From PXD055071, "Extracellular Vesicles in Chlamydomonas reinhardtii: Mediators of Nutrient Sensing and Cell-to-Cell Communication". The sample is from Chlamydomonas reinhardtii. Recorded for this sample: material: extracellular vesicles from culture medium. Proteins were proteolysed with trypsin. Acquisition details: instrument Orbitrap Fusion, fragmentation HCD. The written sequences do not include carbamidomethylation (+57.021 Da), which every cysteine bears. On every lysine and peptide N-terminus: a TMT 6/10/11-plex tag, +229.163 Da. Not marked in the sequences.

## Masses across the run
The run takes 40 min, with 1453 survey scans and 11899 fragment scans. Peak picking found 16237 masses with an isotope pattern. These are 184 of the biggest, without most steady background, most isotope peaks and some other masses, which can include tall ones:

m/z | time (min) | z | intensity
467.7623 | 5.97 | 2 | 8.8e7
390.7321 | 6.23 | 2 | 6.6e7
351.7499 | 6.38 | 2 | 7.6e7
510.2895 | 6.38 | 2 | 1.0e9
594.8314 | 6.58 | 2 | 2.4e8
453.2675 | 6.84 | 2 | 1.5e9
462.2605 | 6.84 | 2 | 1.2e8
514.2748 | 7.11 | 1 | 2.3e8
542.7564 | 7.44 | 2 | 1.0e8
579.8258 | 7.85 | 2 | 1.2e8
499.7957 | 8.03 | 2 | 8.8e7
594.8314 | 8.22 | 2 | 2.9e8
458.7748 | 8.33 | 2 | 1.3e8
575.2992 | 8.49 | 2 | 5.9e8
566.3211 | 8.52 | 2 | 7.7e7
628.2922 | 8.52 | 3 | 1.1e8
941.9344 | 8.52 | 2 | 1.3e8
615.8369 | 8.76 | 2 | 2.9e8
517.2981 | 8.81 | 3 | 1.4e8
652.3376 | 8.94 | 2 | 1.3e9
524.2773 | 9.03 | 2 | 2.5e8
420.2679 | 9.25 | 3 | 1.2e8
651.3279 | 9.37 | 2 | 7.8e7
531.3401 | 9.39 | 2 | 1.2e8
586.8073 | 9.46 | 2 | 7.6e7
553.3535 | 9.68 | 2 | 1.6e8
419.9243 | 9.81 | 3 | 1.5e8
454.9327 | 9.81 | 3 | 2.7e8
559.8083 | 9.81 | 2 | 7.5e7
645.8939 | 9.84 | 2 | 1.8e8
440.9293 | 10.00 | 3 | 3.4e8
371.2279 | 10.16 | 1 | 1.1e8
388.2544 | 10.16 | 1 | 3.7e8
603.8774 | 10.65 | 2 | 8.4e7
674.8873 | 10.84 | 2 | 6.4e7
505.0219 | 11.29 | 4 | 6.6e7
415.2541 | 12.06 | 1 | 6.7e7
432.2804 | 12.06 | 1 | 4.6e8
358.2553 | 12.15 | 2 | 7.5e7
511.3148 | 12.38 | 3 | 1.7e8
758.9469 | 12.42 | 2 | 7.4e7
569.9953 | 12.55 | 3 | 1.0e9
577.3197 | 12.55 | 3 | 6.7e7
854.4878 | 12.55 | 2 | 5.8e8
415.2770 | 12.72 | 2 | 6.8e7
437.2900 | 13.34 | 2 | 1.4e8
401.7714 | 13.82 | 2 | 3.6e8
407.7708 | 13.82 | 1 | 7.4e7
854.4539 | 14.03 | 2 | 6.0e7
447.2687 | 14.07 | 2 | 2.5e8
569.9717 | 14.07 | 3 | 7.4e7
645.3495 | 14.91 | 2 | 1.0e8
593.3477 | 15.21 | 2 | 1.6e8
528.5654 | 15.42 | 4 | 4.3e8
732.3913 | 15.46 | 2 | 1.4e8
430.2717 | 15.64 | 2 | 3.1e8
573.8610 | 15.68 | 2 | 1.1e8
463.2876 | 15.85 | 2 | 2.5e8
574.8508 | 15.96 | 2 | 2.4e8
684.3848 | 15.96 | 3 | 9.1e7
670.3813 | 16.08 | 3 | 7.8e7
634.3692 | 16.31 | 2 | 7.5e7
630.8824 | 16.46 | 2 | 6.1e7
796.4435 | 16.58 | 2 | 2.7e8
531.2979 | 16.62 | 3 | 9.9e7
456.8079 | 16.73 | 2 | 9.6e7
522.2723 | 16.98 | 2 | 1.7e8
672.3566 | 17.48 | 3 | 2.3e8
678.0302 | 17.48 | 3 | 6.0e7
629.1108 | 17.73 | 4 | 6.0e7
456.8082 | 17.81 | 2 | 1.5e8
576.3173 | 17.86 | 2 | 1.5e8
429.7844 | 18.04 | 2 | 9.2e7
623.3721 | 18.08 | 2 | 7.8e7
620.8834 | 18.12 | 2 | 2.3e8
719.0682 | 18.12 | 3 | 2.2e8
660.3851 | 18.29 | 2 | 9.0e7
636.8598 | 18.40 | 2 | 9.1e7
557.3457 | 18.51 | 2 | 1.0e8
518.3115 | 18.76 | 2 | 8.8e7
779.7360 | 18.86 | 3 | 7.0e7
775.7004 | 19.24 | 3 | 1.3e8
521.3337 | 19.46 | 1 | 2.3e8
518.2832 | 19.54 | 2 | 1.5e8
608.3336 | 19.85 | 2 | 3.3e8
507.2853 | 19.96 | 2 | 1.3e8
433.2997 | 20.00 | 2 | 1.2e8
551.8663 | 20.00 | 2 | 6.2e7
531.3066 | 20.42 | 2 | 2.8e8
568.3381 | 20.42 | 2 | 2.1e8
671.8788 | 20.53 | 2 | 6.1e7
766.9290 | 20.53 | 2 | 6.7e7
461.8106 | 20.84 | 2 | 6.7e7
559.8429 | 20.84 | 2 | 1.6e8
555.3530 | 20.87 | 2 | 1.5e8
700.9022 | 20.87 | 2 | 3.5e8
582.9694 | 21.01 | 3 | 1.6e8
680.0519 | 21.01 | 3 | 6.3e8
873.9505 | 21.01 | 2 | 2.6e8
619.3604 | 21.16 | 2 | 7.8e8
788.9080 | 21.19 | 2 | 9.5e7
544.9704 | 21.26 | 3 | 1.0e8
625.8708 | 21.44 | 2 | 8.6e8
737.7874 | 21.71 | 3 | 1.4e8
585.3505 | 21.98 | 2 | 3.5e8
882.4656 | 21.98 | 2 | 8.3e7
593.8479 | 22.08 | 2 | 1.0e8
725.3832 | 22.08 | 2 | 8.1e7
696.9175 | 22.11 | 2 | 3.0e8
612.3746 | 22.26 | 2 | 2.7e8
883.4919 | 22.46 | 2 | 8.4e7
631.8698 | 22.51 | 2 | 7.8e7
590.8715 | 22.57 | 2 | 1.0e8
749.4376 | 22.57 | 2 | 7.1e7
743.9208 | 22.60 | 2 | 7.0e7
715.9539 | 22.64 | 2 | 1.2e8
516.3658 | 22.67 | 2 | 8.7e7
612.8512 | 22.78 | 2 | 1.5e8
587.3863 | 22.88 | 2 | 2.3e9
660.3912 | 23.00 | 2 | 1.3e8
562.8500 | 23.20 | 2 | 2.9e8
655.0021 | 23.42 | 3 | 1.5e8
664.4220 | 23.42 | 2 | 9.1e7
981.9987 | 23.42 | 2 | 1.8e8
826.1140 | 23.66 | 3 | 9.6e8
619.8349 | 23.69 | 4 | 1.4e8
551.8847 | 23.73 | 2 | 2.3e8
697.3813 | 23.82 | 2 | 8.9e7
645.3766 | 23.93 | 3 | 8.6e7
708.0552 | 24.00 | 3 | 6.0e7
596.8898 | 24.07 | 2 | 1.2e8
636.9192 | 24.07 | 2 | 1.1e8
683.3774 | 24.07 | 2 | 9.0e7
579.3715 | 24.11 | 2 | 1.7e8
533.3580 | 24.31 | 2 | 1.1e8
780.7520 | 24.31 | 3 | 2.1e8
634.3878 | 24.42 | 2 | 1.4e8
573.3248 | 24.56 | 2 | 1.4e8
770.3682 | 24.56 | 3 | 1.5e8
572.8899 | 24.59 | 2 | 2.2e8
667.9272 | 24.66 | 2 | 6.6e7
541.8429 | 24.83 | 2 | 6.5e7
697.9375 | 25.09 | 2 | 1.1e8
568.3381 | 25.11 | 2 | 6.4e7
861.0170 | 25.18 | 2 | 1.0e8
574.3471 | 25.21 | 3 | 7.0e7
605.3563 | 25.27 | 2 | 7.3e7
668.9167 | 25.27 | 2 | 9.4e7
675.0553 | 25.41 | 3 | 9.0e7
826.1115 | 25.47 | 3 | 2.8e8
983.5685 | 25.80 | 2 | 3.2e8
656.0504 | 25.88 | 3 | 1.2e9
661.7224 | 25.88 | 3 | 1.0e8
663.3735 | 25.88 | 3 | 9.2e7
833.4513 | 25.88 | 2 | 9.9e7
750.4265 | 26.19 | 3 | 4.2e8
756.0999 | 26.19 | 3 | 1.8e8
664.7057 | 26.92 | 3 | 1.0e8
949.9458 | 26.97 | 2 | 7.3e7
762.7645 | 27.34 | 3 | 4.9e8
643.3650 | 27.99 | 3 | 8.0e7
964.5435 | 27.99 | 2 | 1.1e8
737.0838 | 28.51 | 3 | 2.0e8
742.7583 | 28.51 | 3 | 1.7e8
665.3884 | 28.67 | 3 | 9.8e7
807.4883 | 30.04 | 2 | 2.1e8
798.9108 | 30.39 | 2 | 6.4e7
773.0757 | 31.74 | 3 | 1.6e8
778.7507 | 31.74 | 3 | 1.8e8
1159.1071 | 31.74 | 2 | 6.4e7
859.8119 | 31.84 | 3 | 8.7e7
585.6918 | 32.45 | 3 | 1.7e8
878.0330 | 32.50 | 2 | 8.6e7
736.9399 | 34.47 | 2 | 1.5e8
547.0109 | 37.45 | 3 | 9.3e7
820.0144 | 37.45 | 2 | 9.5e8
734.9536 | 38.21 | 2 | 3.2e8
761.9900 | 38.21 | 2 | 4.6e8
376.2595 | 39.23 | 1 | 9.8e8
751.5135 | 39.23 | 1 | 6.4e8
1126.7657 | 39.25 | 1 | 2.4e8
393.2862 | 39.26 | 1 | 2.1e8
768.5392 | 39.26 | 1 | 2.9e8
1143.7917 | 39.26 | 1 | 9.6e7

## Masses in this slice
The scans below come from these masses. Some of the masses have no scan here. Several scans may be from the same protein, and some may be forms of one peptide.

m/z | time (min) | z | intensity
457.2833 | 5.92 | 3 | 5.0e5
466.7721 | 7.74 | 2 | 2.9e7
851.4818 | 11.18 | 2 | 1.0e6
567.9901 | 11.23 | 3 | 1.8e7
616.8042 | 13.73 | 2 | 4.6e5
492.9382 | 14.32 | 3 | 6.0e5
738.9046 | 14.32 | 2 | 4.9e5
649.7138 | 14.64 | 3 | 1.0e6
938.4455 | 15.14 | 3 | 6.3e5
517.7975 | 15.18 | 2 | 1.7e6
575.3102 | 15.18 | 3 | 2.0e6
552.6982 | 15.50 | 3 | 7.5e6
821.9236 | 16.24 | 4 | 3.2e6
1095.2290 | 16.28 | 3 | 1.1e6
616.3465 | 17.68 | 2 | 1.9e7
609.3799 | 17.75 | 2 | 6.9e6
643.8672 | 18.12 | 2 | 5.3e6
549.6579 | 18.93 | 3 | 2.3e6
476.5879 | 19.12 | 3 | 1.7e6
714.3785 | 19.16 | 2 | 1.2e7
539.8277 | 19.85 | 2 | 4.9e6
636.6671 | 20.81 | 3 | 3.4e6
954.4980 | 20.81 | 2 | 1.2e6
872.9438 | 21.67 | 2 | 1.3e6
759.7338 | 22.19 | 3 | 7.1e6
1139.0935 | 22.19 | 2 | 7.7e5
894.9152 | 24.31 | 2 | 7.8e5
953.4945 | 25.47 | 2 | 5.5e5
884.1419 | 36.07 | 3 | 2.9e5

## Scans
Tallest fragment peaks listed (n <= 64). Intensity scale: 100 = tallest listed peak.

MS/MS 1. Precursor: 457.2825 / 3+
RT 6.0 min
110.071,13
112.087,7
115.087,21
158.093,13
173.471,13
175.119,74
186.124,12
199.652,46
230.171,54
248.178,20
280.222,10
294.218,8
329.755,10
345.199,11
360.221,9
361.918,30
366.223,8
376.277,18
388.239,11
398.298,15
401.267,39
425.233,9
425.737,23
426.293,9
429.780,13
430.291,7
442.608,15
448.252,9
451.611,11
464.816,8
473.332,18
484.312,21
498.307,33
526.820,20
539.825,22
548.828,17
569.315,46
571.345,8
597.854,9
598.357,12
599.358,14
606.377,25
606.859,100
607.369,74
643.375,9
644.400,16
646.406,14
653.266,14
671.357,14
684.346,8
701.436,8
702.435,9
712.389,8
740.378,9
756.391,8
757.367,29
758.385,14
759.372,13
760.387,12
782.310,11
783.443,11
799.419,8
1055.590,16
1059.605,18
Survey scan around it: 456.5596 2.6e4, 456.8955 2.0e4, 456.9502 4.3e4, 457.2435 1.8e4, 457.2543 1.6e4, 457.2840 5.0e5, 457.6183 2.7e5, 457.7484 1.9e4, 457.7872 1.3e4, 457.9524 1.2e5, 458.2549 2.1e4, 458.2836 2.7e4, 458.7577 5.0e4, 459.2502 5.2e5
Candidate: KVDGHTVR
Confidence: 99%
Labelled peaks:
175.12,y1
230.17,tag ion
569.32,y5
401.27,b3^2
498.31,b5^2
539.83,b6-18^2
548.83,b6^2
110.07,imm(H)
429.78,b4^2
158.09,y1-17
598.36,b7^2
451.61,precursor-17^3
684.35,y6
294.22,b1^2
112.09,imm(R-17)

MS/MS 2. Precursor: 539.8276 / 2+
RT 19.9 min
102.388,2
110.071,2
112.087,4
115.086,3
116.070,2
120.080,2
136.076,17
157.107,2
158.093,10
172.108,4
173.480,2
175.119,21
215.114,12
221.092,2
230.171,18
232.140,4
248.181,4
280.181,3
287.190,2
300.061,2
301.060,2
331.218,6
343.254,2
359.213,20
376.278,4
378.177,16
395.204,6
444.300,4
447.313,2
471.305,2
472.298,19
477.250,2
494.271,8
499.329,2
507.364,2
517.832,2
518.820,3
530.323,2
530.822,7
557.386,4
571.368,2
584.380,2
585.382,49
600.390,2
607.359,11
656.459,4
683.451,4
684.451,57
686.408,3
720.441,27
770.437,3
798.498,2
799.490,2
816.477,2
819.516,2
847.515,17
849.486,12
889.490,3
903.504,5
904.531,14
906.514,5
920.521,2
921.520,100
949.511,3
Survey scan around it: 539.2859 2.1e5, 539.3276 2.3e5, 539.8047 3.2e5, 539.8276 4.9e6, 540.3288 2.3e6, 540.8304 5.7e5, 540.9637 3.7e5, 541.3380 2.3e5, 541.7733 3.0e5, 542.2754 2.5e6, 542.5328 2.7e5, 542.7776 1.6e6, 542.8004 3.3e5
Candidate: ELLVYGR
Confidence: 99%
Labelled peaks:
684.45,b4
585.38,b3
720.44,y6
175.12,y1
359.21,b1
472.30,b2
230.17,tag ion
136.08,imm(Y)
847.52,b5
378.18,y3-17
904.53,b6
215.11,y2-17
607.36,y5
158.09,y1-17
494.27,y4
530.82,precursor-18^2
331.22,a1
395.20,y3
112.09,imm(R-17)
656.46,a4
557.39,a3
444.30,a2
232.14,y2
819.52,a5
477.25,y4-17
221.09,internal-YG
157.11,y1-18

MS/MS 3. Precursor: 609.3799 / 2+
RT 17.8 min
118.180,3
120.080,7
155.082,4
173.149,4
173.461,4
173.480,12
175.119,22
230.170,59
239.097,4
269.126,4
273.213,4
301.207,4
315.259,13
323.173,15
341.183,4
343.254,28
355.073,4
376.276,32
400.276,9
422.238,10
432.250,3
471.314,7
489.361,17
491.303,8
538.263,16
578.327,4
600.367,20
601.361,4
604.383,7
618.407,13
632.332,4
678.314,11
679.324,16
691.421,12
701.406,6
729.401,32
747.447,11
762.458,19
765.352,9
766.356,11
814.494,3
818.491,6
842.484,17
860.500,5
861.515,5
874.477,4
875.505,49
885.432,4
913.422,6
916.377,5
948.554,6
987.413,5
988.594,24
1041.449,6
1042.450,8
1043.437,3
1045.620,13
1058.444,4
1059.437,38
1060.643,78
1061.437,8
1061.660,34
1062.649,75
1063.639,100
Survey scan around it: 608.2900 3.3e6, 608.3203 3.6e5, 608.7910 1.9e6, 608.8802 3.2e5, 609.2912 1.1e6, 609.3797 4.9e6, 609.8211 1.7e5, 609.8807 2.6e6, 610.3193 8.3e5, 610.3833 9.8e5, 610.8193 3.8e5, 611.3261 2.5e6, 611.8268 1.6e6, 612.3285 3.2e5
Candidate: LGAEEIK
Confidence: 99%
Labelled peaks:
230.17,tag ion
875.51,y6
376.28,y1
729.40,b5
343.25,b1
842.48,b6
489.36,y2
315.26,a1
618.41,y3
747.45,y4
400.28,b2
471.31,b3
701.41,a5
818.49,y5
814.49,a6

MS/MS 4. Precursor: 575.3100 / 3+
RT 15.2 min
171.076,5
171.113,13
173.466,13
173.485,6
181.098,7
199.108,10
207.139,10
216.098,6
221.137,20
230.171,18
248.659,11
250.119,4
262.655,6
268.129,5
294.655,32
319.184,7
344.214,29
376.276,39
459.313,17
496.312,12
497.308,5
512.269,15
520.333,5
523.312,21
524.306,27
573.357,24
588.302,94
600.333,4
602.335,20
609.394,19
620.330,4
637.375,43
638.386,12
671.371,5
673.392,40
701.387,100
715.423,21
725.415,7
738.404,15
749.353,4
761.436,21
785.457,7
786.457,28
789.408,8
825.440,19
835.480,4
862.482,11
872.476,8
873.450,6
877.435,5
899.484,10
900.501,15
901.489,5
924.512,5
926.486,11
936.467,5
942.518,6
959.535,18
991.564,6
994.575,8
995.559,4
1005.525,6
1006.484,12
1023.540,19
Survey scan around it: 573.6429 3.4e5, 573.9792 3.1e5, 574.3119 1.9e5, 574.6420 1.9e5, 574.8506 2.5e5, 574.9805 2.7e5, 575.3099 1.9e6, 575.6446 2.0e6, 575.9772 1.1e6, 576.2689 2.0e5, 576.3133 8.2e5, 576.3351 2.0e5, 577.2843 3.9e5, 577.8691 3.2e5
Candidate: GGPM[+15.9949]LPTSTNM[+15.9949]K
Confidence: 99%
Labelled peaks:
701.39,b5
588.30,b4
673.39,a5
376.28,y1
344.21,b2
524.31,b4-64
573.36,y3-64
523.31,y2
761.44,y5-64
825.44,y5
1023.54,y7
959.54,y7-64
230.17,tag ion
459.31,y2-64
512.27,y7^2
738.40,y4
862.48,y6-64
926.49,y6
899.48,b7
319.18,y3^2
1005.53,y7-18
620.33,y3-17

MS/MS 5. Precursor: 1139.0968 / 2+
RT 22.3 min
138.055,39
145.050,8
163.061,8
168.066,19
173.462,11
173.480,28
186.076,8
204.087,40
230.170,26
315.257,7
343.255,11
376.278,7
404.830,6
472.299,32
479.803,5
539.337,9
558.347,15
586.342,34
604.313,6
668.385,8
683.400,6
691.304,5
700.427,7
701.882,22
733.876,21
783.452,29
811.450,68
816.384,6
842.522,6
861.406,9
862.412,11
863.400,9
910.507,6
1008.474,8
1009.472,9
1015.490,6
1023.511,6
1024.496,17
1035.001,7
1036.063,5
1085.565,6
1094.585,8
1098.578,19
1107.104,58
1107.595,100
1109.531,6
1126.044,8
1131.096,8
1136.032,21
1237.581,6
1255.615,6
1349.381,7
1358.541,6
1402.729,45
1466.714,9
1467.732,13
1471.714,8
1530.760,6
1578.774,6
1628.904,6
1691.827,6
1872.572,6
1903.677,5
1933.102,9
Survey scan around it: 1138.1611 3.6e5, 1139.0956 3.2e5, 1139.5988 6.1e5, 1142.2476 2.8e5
Candidate: LENPQPPNM[+15.9949]TELEYK
Confidence: 99%
Labelled peaks:
811.45,b5
1107.10,precursor-64^2
586.34,b3
472.30,b2
230.17,tag ion
733.88,y10^2
558.35,a3
343.26,b1
539.34,y2
1466.71,y10
668.39,y3
315.26,a1
376.28,y1
1255.62,y8-17
683.40,b4
910.51,y5
1691.83,y12

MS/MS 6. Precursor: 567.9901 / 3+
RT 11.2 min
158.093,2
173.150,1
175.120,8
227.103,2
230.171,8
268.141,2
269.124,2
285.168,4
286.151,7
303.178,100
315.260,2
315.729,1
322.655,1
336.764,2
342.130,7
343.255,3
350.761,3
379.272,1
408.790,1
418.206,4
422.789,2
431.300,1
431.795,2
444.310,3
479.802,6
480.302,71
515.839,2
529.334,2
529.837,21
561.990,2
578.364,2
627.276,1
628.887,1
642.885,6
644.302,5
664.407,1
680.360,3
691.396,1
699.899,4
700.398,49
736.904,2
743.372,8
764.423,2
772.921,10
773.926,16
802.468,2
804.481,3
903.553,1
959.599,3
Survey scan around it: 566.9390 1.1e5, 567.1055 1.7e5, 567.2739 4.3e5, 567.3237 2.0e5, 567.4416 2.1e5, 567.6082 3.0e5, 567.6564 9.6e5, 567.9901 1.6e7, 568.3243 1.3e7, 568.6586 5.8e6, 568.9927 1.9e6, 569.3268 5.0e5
Candidate: LKGSDVPEDQR
Confidence: 99%
Labelled peaks:
303.18,y2
480.30,b5^2
700.40,b9^2
529.84,b6^2
230.17,tag ion
743.37,y6
175.12,y1
342.13,internal-PED
286.15,y2-17
642.89,b8^2
644.30,y5
418.21,y3
285.17,y2-18
959.60,b5
343.26,b1
350.76,b2^2
680.36,y10^2
561.99,precursor-18^3
227.10,internal-PE
422.79,b4^2
315.26,a1
578.36,b7^2
158.09,y1-17
764.42,b10^2
379.27,b3^2
627.28,y5-17
691.40,b9-18^2
322.66,y5^2

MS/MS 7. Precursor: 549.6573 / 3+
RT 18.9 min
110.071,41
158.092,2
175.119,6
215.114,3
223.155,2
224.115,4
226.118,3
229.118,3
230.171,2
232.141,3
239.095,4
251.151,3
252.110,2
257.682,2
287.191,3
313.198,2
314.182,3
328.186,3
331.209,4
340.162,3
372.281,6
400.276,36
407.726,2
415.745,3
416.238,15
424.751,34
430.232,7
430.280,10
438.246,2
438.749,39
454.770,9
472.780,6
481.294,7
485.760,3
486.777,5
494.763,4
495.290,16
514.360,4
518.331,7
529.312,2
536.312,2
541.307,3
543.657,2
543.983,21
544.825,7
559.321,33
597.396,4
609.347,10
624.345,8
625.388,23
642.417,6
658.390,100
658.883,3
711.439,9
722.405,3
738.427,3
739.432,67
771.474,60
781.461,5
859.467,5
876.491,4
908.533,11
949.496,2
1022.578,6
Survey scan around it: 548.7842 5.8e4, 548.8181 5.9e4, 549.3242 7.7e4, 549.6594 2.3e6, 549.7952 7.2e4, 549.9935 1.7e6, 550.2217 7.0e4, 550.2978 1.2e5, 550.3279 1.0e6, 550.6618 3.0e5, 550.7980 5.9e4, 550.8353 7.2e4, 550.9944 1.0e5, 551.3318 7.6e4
Candidate: GIPQNHLVEVVGR
Confidence: 99%
Labelled peaks:
658.39,y6
739.43,b5
771.47,y7
110.07,imm(H)
438.75,b6^2
400.28,b2
559.32,y5
625.39,b4
543.98,precursor-17^3
495.29,b7^2
908.53,y8
609.35,b9^2
430.28,y4
711.44,a5
454.77,y8^2
624.35,y11^2
430.23,b6-17^2
544.83,b8^2
175.12,y1
1022.58,y9
372.28,a2
859.47,b6-17
486.78,b7-17^2
224.12,internal-NH-28
331.21,y3
597.40,a4
876.49,b6
722.41,b5-17
287.19,b1
328.19,internal-VEV
215.11,y2-17
232.14,y2
340.16,internal-PQN
314.18,y3-17
658.88,b10^2
541.31,y5-18
226.12,internal-PQ
229.12,internal-VE
251.15,internal-HL
252.11,internal-NH
230.17,tag ion
158.09,y1-17
223.16,internal-HL-28
543.66,precursor-18^3
536.31,b8-17^2
313.20,y3-18

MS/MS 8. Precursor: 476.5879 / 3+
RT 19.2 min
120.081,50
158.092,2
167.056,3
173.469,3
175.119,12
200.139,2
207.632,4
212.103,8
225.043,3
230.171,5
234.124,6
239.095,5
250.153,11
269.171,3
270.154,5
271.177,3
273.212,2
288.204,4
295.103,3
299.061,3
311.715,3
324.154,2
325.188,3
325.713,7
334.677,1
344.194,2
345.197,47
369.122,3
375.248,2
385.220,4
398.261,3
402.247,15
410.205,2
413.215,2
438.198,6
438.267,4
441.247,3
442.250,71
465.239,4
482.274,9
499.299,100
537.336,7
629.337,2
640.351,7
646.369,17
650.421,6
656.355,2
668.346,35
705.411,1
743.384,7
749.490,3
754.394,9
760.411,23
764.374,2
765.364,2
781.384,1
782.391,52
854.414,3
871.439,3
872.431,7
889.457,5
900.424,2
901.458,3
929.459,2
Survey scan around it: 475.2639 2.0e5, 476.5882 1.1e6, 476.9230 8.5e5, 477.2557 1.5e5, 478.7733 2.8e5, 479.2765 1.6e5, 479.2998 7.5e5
Candidate: DPPENFPNIR
Confidence: 99%
Labelled peaks:
499.30,y4
442.25,b2
782.39,b5
120.08,imm(F)
345.20,b1
668.35,b4
760.41,y6
646.37,y5
402.25,y3
175.12,y1
250.15,y4^2
482.27,y4-17
754.39,a5
212.10,internal-PN
743.38,y6-17
640.35,a4
872.43,y7-17
438.20,internal-PPEN
230.17,tag ion
889.46,y7
385.22,y3-17
288.20,y2
901.46,a6
325.19,internal-PNI
871.44,y7-18
271.18,y2-17
764.37,b5-18
324.15,internal-PPE
929.46,b6
629.34,y5-17
765.36,b5-17
158.09,y1-17

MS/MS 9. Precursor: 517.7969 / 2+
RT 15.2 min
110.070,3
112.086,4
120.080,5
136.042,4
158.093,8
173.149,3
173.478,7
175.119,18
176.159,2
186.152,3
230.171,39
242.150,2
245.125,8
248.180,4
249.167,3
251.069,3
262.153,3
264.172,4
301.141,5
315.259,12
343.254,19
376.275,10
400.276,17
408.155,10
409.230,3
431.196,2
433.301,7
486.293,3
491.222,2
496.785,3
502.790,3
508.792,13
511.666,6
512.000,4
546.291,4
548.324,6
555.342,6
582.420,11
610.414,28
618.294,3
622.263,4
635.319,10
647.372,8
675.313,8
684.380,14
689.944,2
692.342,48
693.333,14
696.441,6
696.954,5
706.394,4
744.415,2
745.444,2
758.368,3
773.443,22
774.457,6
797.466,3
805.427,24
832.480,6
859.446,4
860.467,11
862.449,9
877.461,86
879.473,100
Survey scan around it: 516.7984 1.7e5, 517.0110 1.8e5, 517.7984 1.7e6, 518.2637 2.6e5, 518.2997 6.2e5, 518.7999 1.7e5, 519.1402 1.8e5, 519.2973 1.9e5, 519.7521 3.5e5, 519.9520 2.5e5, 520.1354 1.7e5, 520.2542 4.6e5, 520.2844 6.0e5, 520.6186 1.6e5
Candidate: LGPIM[+31.9898]SR
Confidence: 90%
Labelled peaks:
692.34,y6
230.17,tag ion
610.41,b4
773.44,b5
343.25,b1
175.12,y1
400.28,b2
508.79,precursor-18^2
315.26,a1
582.42,a4
635.32,y5
408.16,y3-17
158.09,y1-17
675.31,y6-17
245.13,y2-17
112.09,imm(R-17)
618.29,y5-17
262.15,y2
431.20,internal-GPIM[+31.9898]
745.44,a5

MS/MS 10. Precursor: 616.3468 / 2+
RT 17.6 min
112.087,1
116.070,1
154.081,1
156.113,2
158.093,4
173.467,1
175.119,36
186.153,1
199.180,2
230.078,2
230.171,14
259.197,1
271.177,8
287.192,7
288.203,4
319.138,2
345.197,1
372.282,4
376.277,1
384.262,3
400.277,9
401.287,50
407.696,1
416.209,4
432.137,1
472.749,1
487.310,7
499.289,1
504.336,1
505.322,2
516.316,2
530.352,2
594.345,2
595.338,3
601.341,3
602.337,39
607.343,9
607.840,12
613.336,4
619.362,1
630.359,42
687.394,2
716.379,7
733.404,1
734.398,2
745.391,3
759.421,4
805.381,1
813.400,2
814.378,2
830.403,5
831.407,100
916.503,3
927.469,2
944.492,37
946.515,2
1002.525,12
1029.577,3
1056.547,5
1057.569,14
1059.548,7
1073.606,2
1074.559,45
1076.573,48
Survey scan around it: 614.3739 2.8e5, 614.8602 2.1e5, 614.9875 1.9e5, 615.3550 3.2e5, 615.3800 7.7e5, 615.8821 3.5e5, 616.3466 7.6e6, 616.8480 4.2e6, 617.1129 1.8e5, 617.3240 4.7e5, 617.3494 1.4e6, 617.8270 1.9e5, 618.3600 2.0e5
Candidate: GLSDNDLIR
Confidence: 99%
Labelled peaks:
831.41,b6
401.29,y3
630.36,y5
602.34,b4
944.49,b7
175.12,y1
1057.57,b8
230.17,tag ion
607.84,precursor-17^2
400.28,b2
607.34,precursor-18^2
271.18,y2-17
716.38,b5
287.19,b1
487.31,b3
158.09,y1-17
372.28,a2
613.34,y5-17
288.20,y2
1029.58,a8
384.26,y3-17
745.39,y6
814.38,b6-17
516.32,y4
927.47,b7-17
813.40,b6-18
230.08,internal-DN
499.29,y4-17
112.09,imm(R-17)
432.14,internal-SDND
259.20,a1

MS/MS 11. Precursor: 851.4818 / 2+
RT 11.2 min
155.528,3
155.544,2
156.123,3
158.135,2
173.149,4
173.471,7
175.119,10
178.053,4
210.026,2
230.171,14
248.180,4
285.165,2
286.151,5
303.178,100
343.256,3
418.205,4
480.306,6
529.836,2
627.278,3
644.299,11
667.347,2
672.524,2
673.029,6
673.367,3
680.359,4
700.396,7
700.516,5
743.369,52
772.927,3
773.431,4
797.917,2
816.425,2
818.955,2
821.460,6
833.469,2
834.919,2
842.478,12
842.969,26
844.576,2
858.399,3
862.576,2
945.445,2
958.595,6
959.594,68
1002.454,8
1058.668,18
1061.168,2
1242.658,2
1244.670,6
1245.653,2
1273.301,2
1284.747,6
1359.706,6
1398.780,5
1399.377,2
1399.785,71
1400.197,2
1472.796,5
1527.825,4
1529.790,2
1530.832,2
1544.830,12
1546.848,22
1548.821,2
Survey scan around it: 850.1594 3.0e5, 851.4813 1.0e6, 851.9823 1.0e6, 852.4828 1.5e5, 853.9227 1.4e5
The same neutral mass as scan 6, in a different charge state and at about the same time. Recurring here: scan 6's b6^2, b9^2, y1, y2, y3, y5, y6 and y10^2.
Candidate: LKGSDVPEDQR
Confidence: 99%
Labelled peaks:
303.18,y2
1399.79,b9
959.59,b5
743.37,y6
842.97,precursor-17^2
1058.67,b6
230.17,tag ion
842.48,precursor-18^2
644.30,y5
175.12,y1
1002.45,y9
700.40,b9^2
1284.75,b8
480.31,b5^2
1359.71,y10
700.52,b2
286.15,y2-17
1527.83,b10
418.21,y3
680.36,y10^2
627.28,y5-17
343.26,b1
858.40,y7
285.17,y2-18
672.52,a2
844.58,b4
529.84,b6^2

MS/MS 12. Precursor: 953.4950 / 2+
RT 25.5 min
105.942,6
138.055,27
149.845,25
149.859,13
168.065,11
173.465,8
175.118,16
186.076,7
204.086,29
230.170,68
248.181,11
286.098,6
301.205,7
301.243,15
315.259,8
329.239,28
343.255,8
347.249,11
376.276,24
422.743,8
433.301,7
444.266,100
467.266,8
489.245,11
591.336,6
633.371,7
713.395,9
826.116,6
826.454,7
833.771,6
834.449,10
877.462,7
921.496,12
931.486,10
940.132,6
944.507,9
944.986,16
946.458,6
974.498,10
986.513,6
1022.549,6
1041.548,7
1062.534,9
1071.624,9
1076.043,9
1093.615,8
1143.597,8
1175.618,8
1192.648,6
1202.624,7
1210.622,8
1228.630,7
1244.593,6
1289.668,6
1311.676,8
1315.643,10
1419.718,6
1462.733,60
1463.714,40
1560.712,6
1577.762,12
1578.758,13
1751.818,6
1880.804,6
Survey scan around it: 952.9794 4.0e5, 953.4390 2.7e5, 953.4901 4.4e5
Candidate: VN[+0.9840]FATNNALLENAER
Confidence: 99%
Labelled peaks:
444.27,b2
230.17,tag ion
1462.73,y13
329.24,b1
944.99,precursor-17^2
175.12,y1
301.24,a1
1578.76,y14 M+1
1577.76,y14
489.25,y4
1315.64,y12
1062.53,b8
944.51,precursor-18^2
1143.60,y10
1175.62,b9
877.46,b6
826.45,y7-18
591.34,b3
1560.71,y14-17

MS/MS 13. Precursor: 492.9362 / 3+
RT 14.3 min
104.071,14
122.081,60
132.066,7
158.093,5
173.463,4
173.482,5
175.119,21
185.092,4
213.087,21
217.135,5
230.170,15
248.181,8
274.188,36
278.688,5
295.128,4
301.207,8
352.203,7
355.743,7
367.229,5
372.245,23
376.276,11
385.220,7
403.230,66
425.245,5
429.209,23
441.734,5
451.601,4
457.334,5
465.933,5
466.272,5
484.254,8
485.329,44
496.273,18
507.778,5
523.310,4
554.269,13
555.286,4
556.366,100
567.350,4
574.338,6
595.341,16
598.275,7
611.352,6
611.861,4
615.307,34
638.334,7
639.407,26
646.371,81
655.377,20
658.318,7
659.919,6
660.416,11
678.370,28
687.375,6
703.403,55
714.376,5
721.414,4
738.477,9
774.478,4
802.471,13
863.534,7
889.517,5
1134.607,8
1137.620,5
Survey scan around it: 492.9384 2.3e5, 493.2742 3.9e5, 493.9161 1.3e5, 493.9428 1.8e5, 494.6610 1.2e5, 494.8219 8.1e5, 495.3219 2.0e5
Candidate: HEVPFDM[+15.9949]K
Confidence: 90%
Labelled peaks:
496.27,b2
595.34,b3
230.17,tag ion
376.28,y1
638.33,y3
574.34,y3-64
441.73,y5^2
367.23,b1
567.35,a3
523.31,y2

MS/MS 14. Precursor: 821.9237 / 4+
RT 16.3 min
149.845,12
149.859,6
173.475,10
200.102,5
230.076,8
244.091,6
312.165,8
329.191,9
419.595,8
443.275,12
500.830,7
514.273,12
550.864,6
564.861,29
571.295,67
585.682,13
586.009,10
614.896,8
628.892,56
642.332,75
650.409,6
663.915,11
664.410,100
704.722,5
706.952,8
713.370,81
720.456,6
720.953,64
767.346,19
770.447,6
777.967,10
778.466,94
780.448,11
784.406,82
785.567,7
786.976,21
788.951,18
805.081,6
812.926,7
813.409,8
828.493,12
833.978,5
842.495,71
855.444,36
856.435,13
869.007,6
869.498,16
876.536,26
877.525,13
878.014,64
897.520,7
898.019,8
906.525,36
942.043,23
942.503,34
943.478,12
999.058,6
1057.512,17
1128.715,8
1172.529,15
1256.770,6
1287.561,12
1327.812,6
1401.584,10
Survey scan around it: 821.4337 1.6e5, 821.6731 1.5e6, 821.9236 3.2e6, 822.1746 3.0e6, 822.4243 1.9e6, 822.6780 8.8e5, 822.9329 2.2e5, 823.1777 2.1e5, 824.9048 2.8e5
Candidate: KVVNTQQALDQAGANDDDSAAAAGGQGPR at M+1
Confidence: 98%
Labelled peaks:
664.41,b8^2
778.47,b10^2
784.41,y9
713.37,y8
642.33,y7
842.50,b11^2
571.30,y6
720.95,b9^2
878.01,b12^2
628.89,b7^2
855.44,y10
906.53,b13^2
564.86,b6^2
942.04,b14^2
1057.51,y12
869.50,b12-17^2
1172.53,y13
1287.56,y14
514.27,y5
329.19,y3
898.02,b13-17^2
1128.72,b6
230.08,internal-ND
312.17,y3-17
785.57,b3
500.83,b5^2
897.52,b13-18^2
1256.77,b7
999.06,b15^2
244.09,internal-DQ
869.01,b12-18^2
1327.81,b8
833.98,b11-17^2
200.10,internal-QA

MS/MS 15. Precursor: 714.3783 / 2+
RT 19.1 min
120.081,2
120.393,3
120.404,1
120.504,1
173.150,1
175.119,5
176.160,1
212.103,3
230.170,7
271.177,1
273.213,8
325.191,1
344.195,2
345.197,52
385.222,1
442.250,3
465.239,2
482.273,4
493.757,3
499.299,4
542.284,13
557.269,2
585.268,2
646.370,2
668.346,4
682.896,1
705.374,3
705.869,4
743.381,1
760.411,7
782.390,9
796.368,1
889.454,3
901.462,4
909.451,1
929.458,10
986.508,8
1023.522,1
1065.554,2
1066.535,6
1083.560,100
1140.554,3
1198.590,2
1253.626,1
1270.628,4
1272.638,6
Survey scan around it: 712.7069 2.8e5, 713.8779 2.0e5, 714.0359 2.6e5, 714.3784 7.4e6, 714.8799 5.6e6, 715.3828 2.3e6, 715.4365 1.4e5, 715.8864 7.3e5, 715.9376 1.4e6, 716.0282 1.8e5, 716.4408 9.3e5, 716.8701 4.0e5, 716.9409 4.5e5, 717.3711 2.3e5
Same neutral mass as scan 8, at another charge and at about the same time. The peaks in common include scan 8's b4, b5, b6, y1, y4, y5, y6 and y7.
Candidate: DPPENFPNIR
Confidence: 99%
Labelled peaks:
1083.56,y9
345.20,b1
542.28,y9^2
929.46,b6
782.39,b5
986.51,y8
230.17,tag ion
760.41,y6
1066.54,y9-17
175.12,y1
499.30,y4
668.35,b4
901.46,a6
482.27,y4-17
705.87,precursor-17^2
1140.55,b8
493.76,y8^2
212.10,internal-PN
705.37,precursor-18^2
889.45,y7
442.25,b2
585.27,internal-PPENF
646.37,y5
120.08,imm(F)
1065.55,y9-18
743.38,y6-17
271.18,y2-17
385.22,y3-17

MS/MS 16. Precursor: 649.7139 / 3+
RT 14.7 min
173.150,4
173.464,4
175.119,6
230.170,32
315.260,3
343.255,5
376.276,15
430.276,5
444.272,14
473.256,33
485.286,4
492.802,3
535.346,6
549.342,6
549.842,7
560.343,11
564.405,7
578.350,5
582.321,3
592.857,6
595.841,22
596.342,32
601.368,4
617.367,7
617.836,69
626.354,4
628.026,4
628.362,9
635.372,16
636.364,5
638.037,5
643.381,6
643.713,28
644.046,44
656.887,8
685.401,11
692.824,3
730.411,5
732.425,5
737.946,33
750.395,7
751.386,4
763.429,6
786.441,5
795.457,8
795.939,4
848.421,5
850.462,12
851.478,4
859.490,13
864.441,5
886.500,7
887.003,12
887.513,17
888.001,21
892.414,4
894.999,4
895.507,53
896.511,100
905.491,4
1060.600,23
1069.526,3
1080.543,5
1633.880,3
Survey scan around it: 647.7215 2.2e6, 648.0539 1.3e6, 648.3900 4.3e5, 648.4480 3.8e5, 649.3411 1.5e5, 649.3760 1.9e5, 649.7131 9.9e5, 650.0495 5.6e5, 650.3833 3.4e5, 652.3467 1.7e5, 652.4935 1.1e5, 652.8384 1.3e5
Candidate: GADGKPLSQGW[+15.9949]K
Confidence: 90%
Labelled peaks:
644.05,precursor-17^3
737.95,y9^2
473.26,b3
230.17,tag ion
643.71,precursor-18^3
1060.60,y7
635.37,y3
376.28,y1
444.27,b5^2
850.46,y5
560.34,y2-18
685.40,b10^2
795.46,y10^2
656.89,b9^2
549.84,b7^2 M+1
549.34,b7^2
592.86,b8^2
763.43,y4
786.44,b11^2
578.35,y2
492.80,b6^2

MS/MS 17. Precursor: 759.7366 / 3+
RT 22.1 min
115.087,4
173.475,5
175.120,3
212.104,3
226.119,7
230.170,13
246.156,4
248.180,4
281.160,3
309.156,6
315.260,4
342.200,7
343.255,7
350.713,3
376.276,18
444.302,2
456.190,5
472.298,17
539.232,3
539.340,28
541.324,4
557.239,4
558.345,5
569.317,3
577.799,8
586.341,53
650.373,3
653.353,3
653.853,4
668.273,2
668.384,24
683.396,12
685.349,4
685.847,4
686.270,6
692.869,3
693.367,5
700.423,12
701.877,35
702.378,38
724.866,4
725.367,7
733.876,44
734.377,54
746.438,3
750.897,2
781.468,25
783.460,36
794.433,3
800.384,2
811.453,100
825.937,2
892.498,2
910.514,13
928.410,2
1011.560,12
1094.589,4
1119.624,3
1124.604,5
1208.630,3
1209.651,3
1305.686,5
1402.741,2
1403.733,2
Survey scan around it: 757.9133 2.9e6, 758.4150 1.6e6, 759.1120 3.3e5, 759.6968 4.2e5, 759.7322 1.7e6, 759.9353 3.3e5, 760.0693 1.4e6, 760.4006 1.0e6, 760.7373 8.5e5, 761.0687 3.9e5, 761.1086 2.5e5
The same neutral mass as scan 5, at another charge and at about the same time. Shared peaks include that scan's b3, b4, b5, y1, y2, y3, y5 and y10^2.
Candidate: LENPQPPNM[+15.9949]TELEYK
Confidence: 99%
Labelled peaks:
811.45,b5
734.38,y10^2 M+1
586.34,b3
733.88,y10^2
702.38,y10-64^2 M+1
783.46,a5
701.88,y10-64^2
539.34,y2
781.47,y4
668.38,y3
376.28,y1
472.30,b2
230.17,tag ion
910.51,y5
683.40,b4
1011.56,y6
725.37,y10-17^2
226.12,internal-PQ
343.26,b1
309.16,internal-PPN
558.35,a3
456.19,internal-PPNM[+15.9949]
1305.69,y9-64
724.87,y10-18^2
685.85,y9^2 M+1
557.24,internal-PPNM[+15.9949]T
1094.59,y7-64
315.26,a1
653.85,y9-64^2 M+1
685.35,y9^2
650.37,y3-18
653.35,y9-64^2
794.43,b5-17
212.10,internal-NP
569.32,b3-17
444.30,a2
1403.73,y10-64 M+1
1402.74,y10-64
892.50,y5-18

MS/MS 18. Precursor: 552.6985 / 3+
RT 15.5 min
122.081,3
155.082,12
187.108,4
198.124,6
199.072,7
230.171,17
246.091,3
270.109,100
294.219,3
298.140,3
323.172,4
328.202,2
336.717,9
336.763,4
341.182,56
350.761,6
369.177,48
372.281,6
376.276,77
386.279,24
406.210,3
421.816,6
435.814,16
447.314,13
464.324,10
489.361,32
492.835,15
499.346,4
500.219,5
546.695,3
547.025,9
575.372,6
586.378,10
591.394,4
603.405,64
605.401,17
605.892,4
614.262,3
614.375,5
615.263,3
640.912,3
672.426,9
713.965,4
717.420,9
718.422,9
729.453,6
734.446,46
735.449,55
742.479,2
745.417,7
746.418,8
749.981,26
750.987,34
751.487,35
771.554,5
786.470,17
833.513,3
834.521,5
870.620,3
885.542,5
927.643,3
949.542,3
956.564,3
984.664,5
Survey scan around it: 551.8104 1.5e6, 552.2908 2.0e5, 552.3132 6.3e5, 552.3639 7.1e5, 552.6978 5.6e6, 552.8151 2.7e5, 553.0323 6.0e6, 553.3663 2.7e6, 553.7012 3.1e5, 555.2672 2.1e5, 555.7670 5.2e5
Candidate: KLAVGGPQAK
Confidence: 99%
Labelled peaks:
376.28,y1
386.28,b3^2
786.47,y6
230.17,tag ion
435.81,b4^2
492.84,b6^2
447.31,y2
464.32,b5^2
547.03,precursor-17^3
672.43,y4
336.72,y4^2
350.76,b2^2
729.45,y5
575.37,y3
885.54,y7
984.66,b6
771.55,b3
640.91,b9^2
294.22,b1^2
927.64,b5
870.62,b4
546.70,precursor-18^3
328.20,y4-17^2

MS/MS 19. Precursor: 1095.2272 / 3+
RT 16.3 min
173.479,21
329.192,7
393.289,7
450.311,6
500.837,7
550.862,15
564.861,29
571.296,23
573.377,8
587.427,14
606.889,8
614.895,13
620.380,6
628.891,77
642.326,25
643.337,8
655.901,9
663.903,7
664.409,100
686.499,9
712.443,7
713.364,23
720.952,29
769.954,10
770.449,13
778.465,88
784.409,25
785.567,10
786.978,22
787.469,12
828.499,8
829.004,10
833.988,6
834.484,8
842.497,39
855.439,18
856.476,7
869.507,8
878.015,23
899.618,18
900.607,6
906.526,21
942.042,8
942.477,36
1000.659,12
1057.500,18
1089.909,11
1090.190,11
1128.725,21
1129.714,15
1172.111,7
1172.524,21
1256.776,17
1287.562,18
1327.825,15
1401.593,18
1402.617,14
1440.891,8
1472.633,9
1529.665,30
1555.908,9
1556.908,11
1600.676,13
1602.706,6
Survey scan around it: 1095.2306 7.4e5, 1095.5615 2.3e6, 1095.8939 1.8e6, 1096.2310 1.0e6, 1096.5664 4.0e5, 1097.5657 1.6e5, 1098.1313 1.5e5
Candidate: KVVNTQQALDQAGANDDDSAAAAGGQGPR
Confidence: 99%
Labelled peaks:
664.41,b8^2
778.47,b10^2
628.89,b7^2
842.50,b11^2
942.48,y11
1529.67,y17
720.95,b9^2
564.86,b6^2
642.33,y7
784.41,y9
878.02,b12^2
571.30,y6
713.36,y8
906.53,b13^2
1172.52,y13
1128.73,b6
899.62,b4
1057.50,y12
1401.59,y15
855.44,y10
1287.56,y14
1256.78,b7
1327.83,b8
587.43,b1
770.45,b10-17^2 M+1
1600.68,y18
1000.66,b5
1556.91,b10 M+1
785.57,b3
769.95,b10-17^2
686.50,b2
1472.63,y16
1555.91,b10
655.90,b8-17^2
869.51,b12-17^2
834.48,b11-17^2 M+1
942.04,b14^2
1440.89,b9
712.44,b9-17^2
329.19,y3
393.29,b3^2
500.84,b5^2
833.99,b11-17^2
620.38,b7-17^2
450.31,b4^2

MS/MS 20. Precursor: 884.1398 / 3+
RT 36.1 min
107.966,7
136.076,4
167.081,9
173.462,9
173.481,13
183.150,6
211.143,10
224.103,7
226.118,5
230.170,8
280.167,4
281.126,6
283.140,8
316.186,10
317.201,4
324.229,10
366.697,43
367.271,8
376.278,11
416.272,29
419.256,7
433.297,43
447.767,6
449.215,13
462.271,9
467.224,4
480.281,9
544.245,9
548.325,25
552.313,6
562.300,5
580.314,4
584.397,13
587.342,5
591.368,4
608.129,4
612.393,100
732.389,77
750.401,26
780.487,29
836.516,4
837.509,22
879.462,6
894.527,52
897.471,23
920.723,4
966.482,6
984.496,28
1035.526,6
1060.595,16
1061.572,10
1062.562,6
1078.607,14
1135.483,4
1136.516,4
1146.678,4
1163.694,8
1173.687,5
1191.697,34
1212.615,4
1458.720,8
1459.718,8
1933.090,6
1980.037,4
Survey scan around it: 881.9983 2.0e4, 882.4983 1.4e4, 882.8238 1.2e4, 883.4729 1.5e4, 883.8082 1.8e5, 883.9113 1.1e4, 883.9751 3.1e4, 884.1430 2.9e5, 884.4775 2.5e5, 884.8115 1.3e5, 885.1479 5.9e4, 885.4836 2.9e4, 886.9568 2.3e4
Candidate: no confident match

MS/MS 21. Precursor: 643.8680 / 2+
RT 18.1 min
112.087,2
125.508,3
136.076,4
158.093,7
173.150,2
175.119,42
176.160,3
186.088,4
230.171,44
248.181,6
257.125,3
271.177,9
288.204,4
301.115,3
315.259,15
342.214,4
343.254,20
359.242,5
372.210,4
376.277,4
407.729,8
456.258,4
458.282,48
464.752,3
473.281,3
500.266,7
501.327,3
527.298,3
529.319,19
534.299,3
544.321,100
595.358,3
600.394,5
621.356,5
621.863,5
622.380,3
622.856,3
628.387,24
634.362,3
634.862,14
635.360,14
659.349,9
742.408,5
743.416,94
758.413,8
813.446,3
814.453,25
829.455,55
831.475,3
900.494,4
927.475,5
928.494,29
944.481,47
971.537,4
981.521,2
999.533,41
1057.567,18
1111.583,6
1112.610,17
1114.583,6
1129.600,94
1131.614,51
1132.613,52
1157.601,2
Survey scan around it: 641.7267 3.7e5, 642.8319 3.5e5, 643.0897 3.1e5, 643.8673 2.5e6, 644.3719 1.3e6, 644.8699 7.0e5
Candidate: IDAVDANAIR
Confidence: 99%
Labelled peaks:
544.32,y5
743.42,b5
829.46,y8
458.28,b2
944.48,y9
230.17,tag ion
175.12,y1
999.53,b8
928.49,b7
814.45,b6
628.39,b4
343.25,b1
529.32,b3
1112.61,b9
315.26,a1
635.36,precursor-17^2
634.86,precursor-18^2
271.18,y2-17
659.35,y6
758.41,y7
158.09,y1-17
600.39,a4
359.24,y3
342.21,y3-17
456.26,y4-17
288.20,y2
186.09,internal-AN
900.49,a7
971.54,a8
301.12,internal-DAN
257.13,internal-ANA
501.33,a3
527.30,y5-17
473.28,y4
112.09,imm(R-17)
981.52,b8-18

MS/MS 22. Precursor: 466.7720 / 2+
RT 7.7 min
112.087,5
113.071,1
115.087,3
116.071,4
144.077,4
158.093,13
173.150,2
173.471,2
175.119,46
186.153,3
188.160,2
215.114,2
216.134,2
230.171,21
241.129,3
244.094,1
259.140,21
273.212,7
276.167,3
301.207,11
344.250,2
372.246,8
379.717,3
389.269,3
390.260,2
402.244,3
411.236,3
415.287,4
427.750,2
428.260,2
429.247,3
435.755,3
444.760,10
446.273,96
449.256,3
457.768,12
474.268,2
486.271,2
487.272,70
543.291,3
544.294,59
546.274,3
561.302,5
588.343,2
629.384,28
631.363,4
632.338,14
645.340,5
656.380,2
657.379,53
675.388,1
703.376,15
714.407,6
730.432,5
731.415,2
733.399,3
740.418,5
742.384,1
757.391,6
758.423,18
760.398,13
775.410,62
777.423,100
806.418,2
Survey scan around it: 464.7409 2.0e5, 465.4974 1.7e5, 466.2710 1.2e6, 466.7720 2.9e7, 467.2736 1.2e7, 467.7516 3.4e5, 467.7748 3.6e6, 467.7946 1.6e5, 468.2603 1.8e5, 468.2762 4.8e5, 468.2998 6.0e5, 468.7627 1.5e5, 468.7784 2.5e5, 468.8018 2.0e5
Candidate: AADGLTR
Confidence: 99%
Labelled peaks:
446.27,y4
487.27,b3
544.29,b4
657.38,b5
175.12,y1
629.38,a5
259.14,y2-17
230.17,tag ion
758.42,b6
632.34,y6
158.09,y1-17
457.77,precursor-18^2
301.21,b1
372.25,b2
273.21,a1
561.30,y5
730.43,a6
112.09,imm(R-17)
740.42,b6-18
276.17,y2
543.29,y5-18
429.25,y4-17
428.26,y4-18
344.25,a2
244.09,internal-ADG

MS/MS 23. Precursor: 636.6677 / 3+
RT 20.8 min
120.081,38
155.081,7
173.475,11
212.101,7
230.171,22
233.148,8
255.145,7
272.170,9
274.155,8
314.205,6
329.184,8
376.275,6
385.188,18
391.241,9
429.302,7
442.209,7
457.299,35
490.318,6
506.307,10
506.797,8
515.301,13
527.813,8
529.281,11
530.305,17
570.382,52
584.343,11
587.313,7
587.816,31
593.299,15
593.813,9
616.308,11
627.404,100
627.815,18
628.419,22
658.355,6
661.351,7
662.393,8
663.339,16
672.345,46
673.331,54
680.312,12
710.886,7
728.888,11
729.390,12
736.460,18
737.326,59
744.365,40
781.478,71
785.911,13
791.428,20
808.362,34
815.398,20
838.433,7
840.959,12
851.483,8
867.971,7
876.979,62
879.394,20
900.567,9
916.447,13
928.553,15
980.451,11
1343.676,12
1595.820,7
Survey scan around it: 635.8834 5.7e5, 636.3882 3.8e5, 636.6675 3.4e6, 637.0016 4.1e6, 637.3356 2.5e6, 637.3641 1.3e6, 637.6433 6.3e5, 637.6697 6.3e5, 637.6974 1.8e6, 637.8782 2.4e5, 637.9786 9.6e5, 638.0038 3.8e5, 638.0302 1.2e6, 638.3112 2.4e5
Candidate: AGVLGPGFTAAGSSSM[+15.9949]PR
Confidence: 99%
Labelled peaks:
627.40,b5
781.48,b7
737.33,y7
673.33,y7-64
570.38,b4
744.37,y8-64
120.08,imm(F)
457.30,b3
808.36,y8
230.17,tag ion
879.39,y9
815.40,y9-64
928.55,b8
916.45,y10-64
616.31,y6-64
980.45,y10
272.17,y2
255.15,y2-17
429.30,a3
212.10,internal-GPG

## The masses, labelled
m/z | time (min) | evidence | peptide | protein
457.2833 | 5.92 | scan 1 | KVDGHTVR | CPKG1
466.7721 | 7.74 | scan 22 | AADGLTR | 1,3-beta-glucan synthase (A0A2K3CZX6)
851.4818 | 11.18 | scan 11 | LKGSDVPEDQR | 1,3-beta-glucan synthase (A0A2K3CZX6)
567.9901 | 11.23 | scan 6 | LKGSDVPEDQR | 1,3-beta-glucan synthase (A0A2K3CZX6)
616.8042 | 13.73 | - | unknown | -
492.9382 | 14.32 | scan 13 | HEVPFDM[+15.9949]K | 1,3-beta-glucan synthase (A0A2K3CZX6)
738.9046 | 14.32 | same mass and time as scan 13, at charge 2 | HEVPFDM[+15.9949]K | 1,3-beta-glucan synthase (A0A2K3CZX6)
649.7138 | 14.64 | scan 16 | GADGKPLSQGW[+15.9949]K | 1,3-beta-glucan synthase (A0A2K3CZX6)
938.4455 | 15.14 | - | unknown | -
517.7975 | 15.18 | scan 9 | LGPIM[+31.9898]SR | 1,3-beta-glucan synthase (A0A2K3CZX6)
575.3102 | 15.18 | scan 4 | GGPM[+15.9949]LPTSTNM[+15.9949]K | 1,3-beta-glucan synthase (A0A2K3CZX6)
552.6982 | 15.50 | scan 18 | KLAVGGPQAK | CPKG1
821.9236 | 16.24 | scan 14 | KVVNTQQALDQAGANDDDSAAAAGGQGPR at M+1 | 1,3-beta-glucan synthase (A0A2K3CZX6)
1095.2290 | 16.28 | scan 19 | KVVNTQQALDQAGANDDDSAAAAGGQGPR | 1,3-beta-glucan synthase (A0A2K3CZX6)
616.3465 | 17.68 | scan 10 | GLSDNDLIR | CPKG1
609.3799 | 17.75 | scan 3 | LGAEEIK | CPKG1
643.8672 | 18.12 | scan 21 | IDAVDANAIR | mitochondrial processing peptidase (A8J5P7)
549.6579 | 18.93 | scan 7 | GIPQNHLVEVVGR | CPKG1
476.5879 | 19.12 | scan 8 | DPPENFPNIR | 1,3-beta-glucan synthase (A0A2K3CZX6)
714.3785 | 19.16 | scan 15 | DPPENFPNIR | 1,3-beta-glucan synthase (A0A2K3CZX6)
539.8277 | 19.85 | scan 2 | ELLVYGR | mitochondrial processing peptidase (A8J5P7)
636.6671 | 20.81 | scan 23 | AGVLGPGFTAAGSSSM[+15.9949]PR | 1,3-beta-glucan synthase (A0A2K3CZX6)
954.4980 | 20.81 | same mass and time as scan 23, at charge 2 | AGVLGPGFTAAGSSSM[+15.9949]PR | 1,3-beta-glucan synthase (A0A2K3CZX6)
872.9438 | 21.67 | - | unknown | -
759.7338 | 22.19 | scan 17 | LENPQPPNM[+15.9949]TELEYK | 1,3-beta-glucan synthase (A0A2K3CZX6)
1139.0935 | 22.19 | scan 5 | LENPQPPNM[+15.9949]TELEYK | 1,3-beta-glucan synthase (A0A2K3CZX6)
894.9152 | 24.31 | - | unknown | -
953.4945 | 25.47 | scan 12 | VN[+0.9840]FATNNALLENAER | 1,3-beta-glucan synthase (A0A2K3CZX6)
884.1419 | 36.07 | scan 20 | unknown | -

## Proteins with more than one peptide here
- Scans 1, 3, 7, 10 and 18: 5 peptides of cGMP-dependent protein kinase (CPKG1, Q695H0). These scans cover residues 107-116, 169-181, 233-240, 305-313 and 951-957 of its 1027 residues.
- Scans 2 and 21: 2 peptides of mitochondrial processing peptidase (CHLRE_12g523850v5, A8J5P7). These scans cover residues 431-437 and 448-457 of its 495 residues.
- Scans 4, 5, 6, 8, 9, 11, 12, 13, 14, 15, 16, 17, 19, 22 and 23: 11 peptides of 1,3-beta-glucan synthase (CHLRE_13g574900v5, A0A2K3CZX6). These scans cover residues 155-169, 427-436, 472-489, 1007-1035, 1049-1060, 1089-1100, 1348-1365, 2307-2313, 2478-2485 and 2739-2753 of its 3592 residues.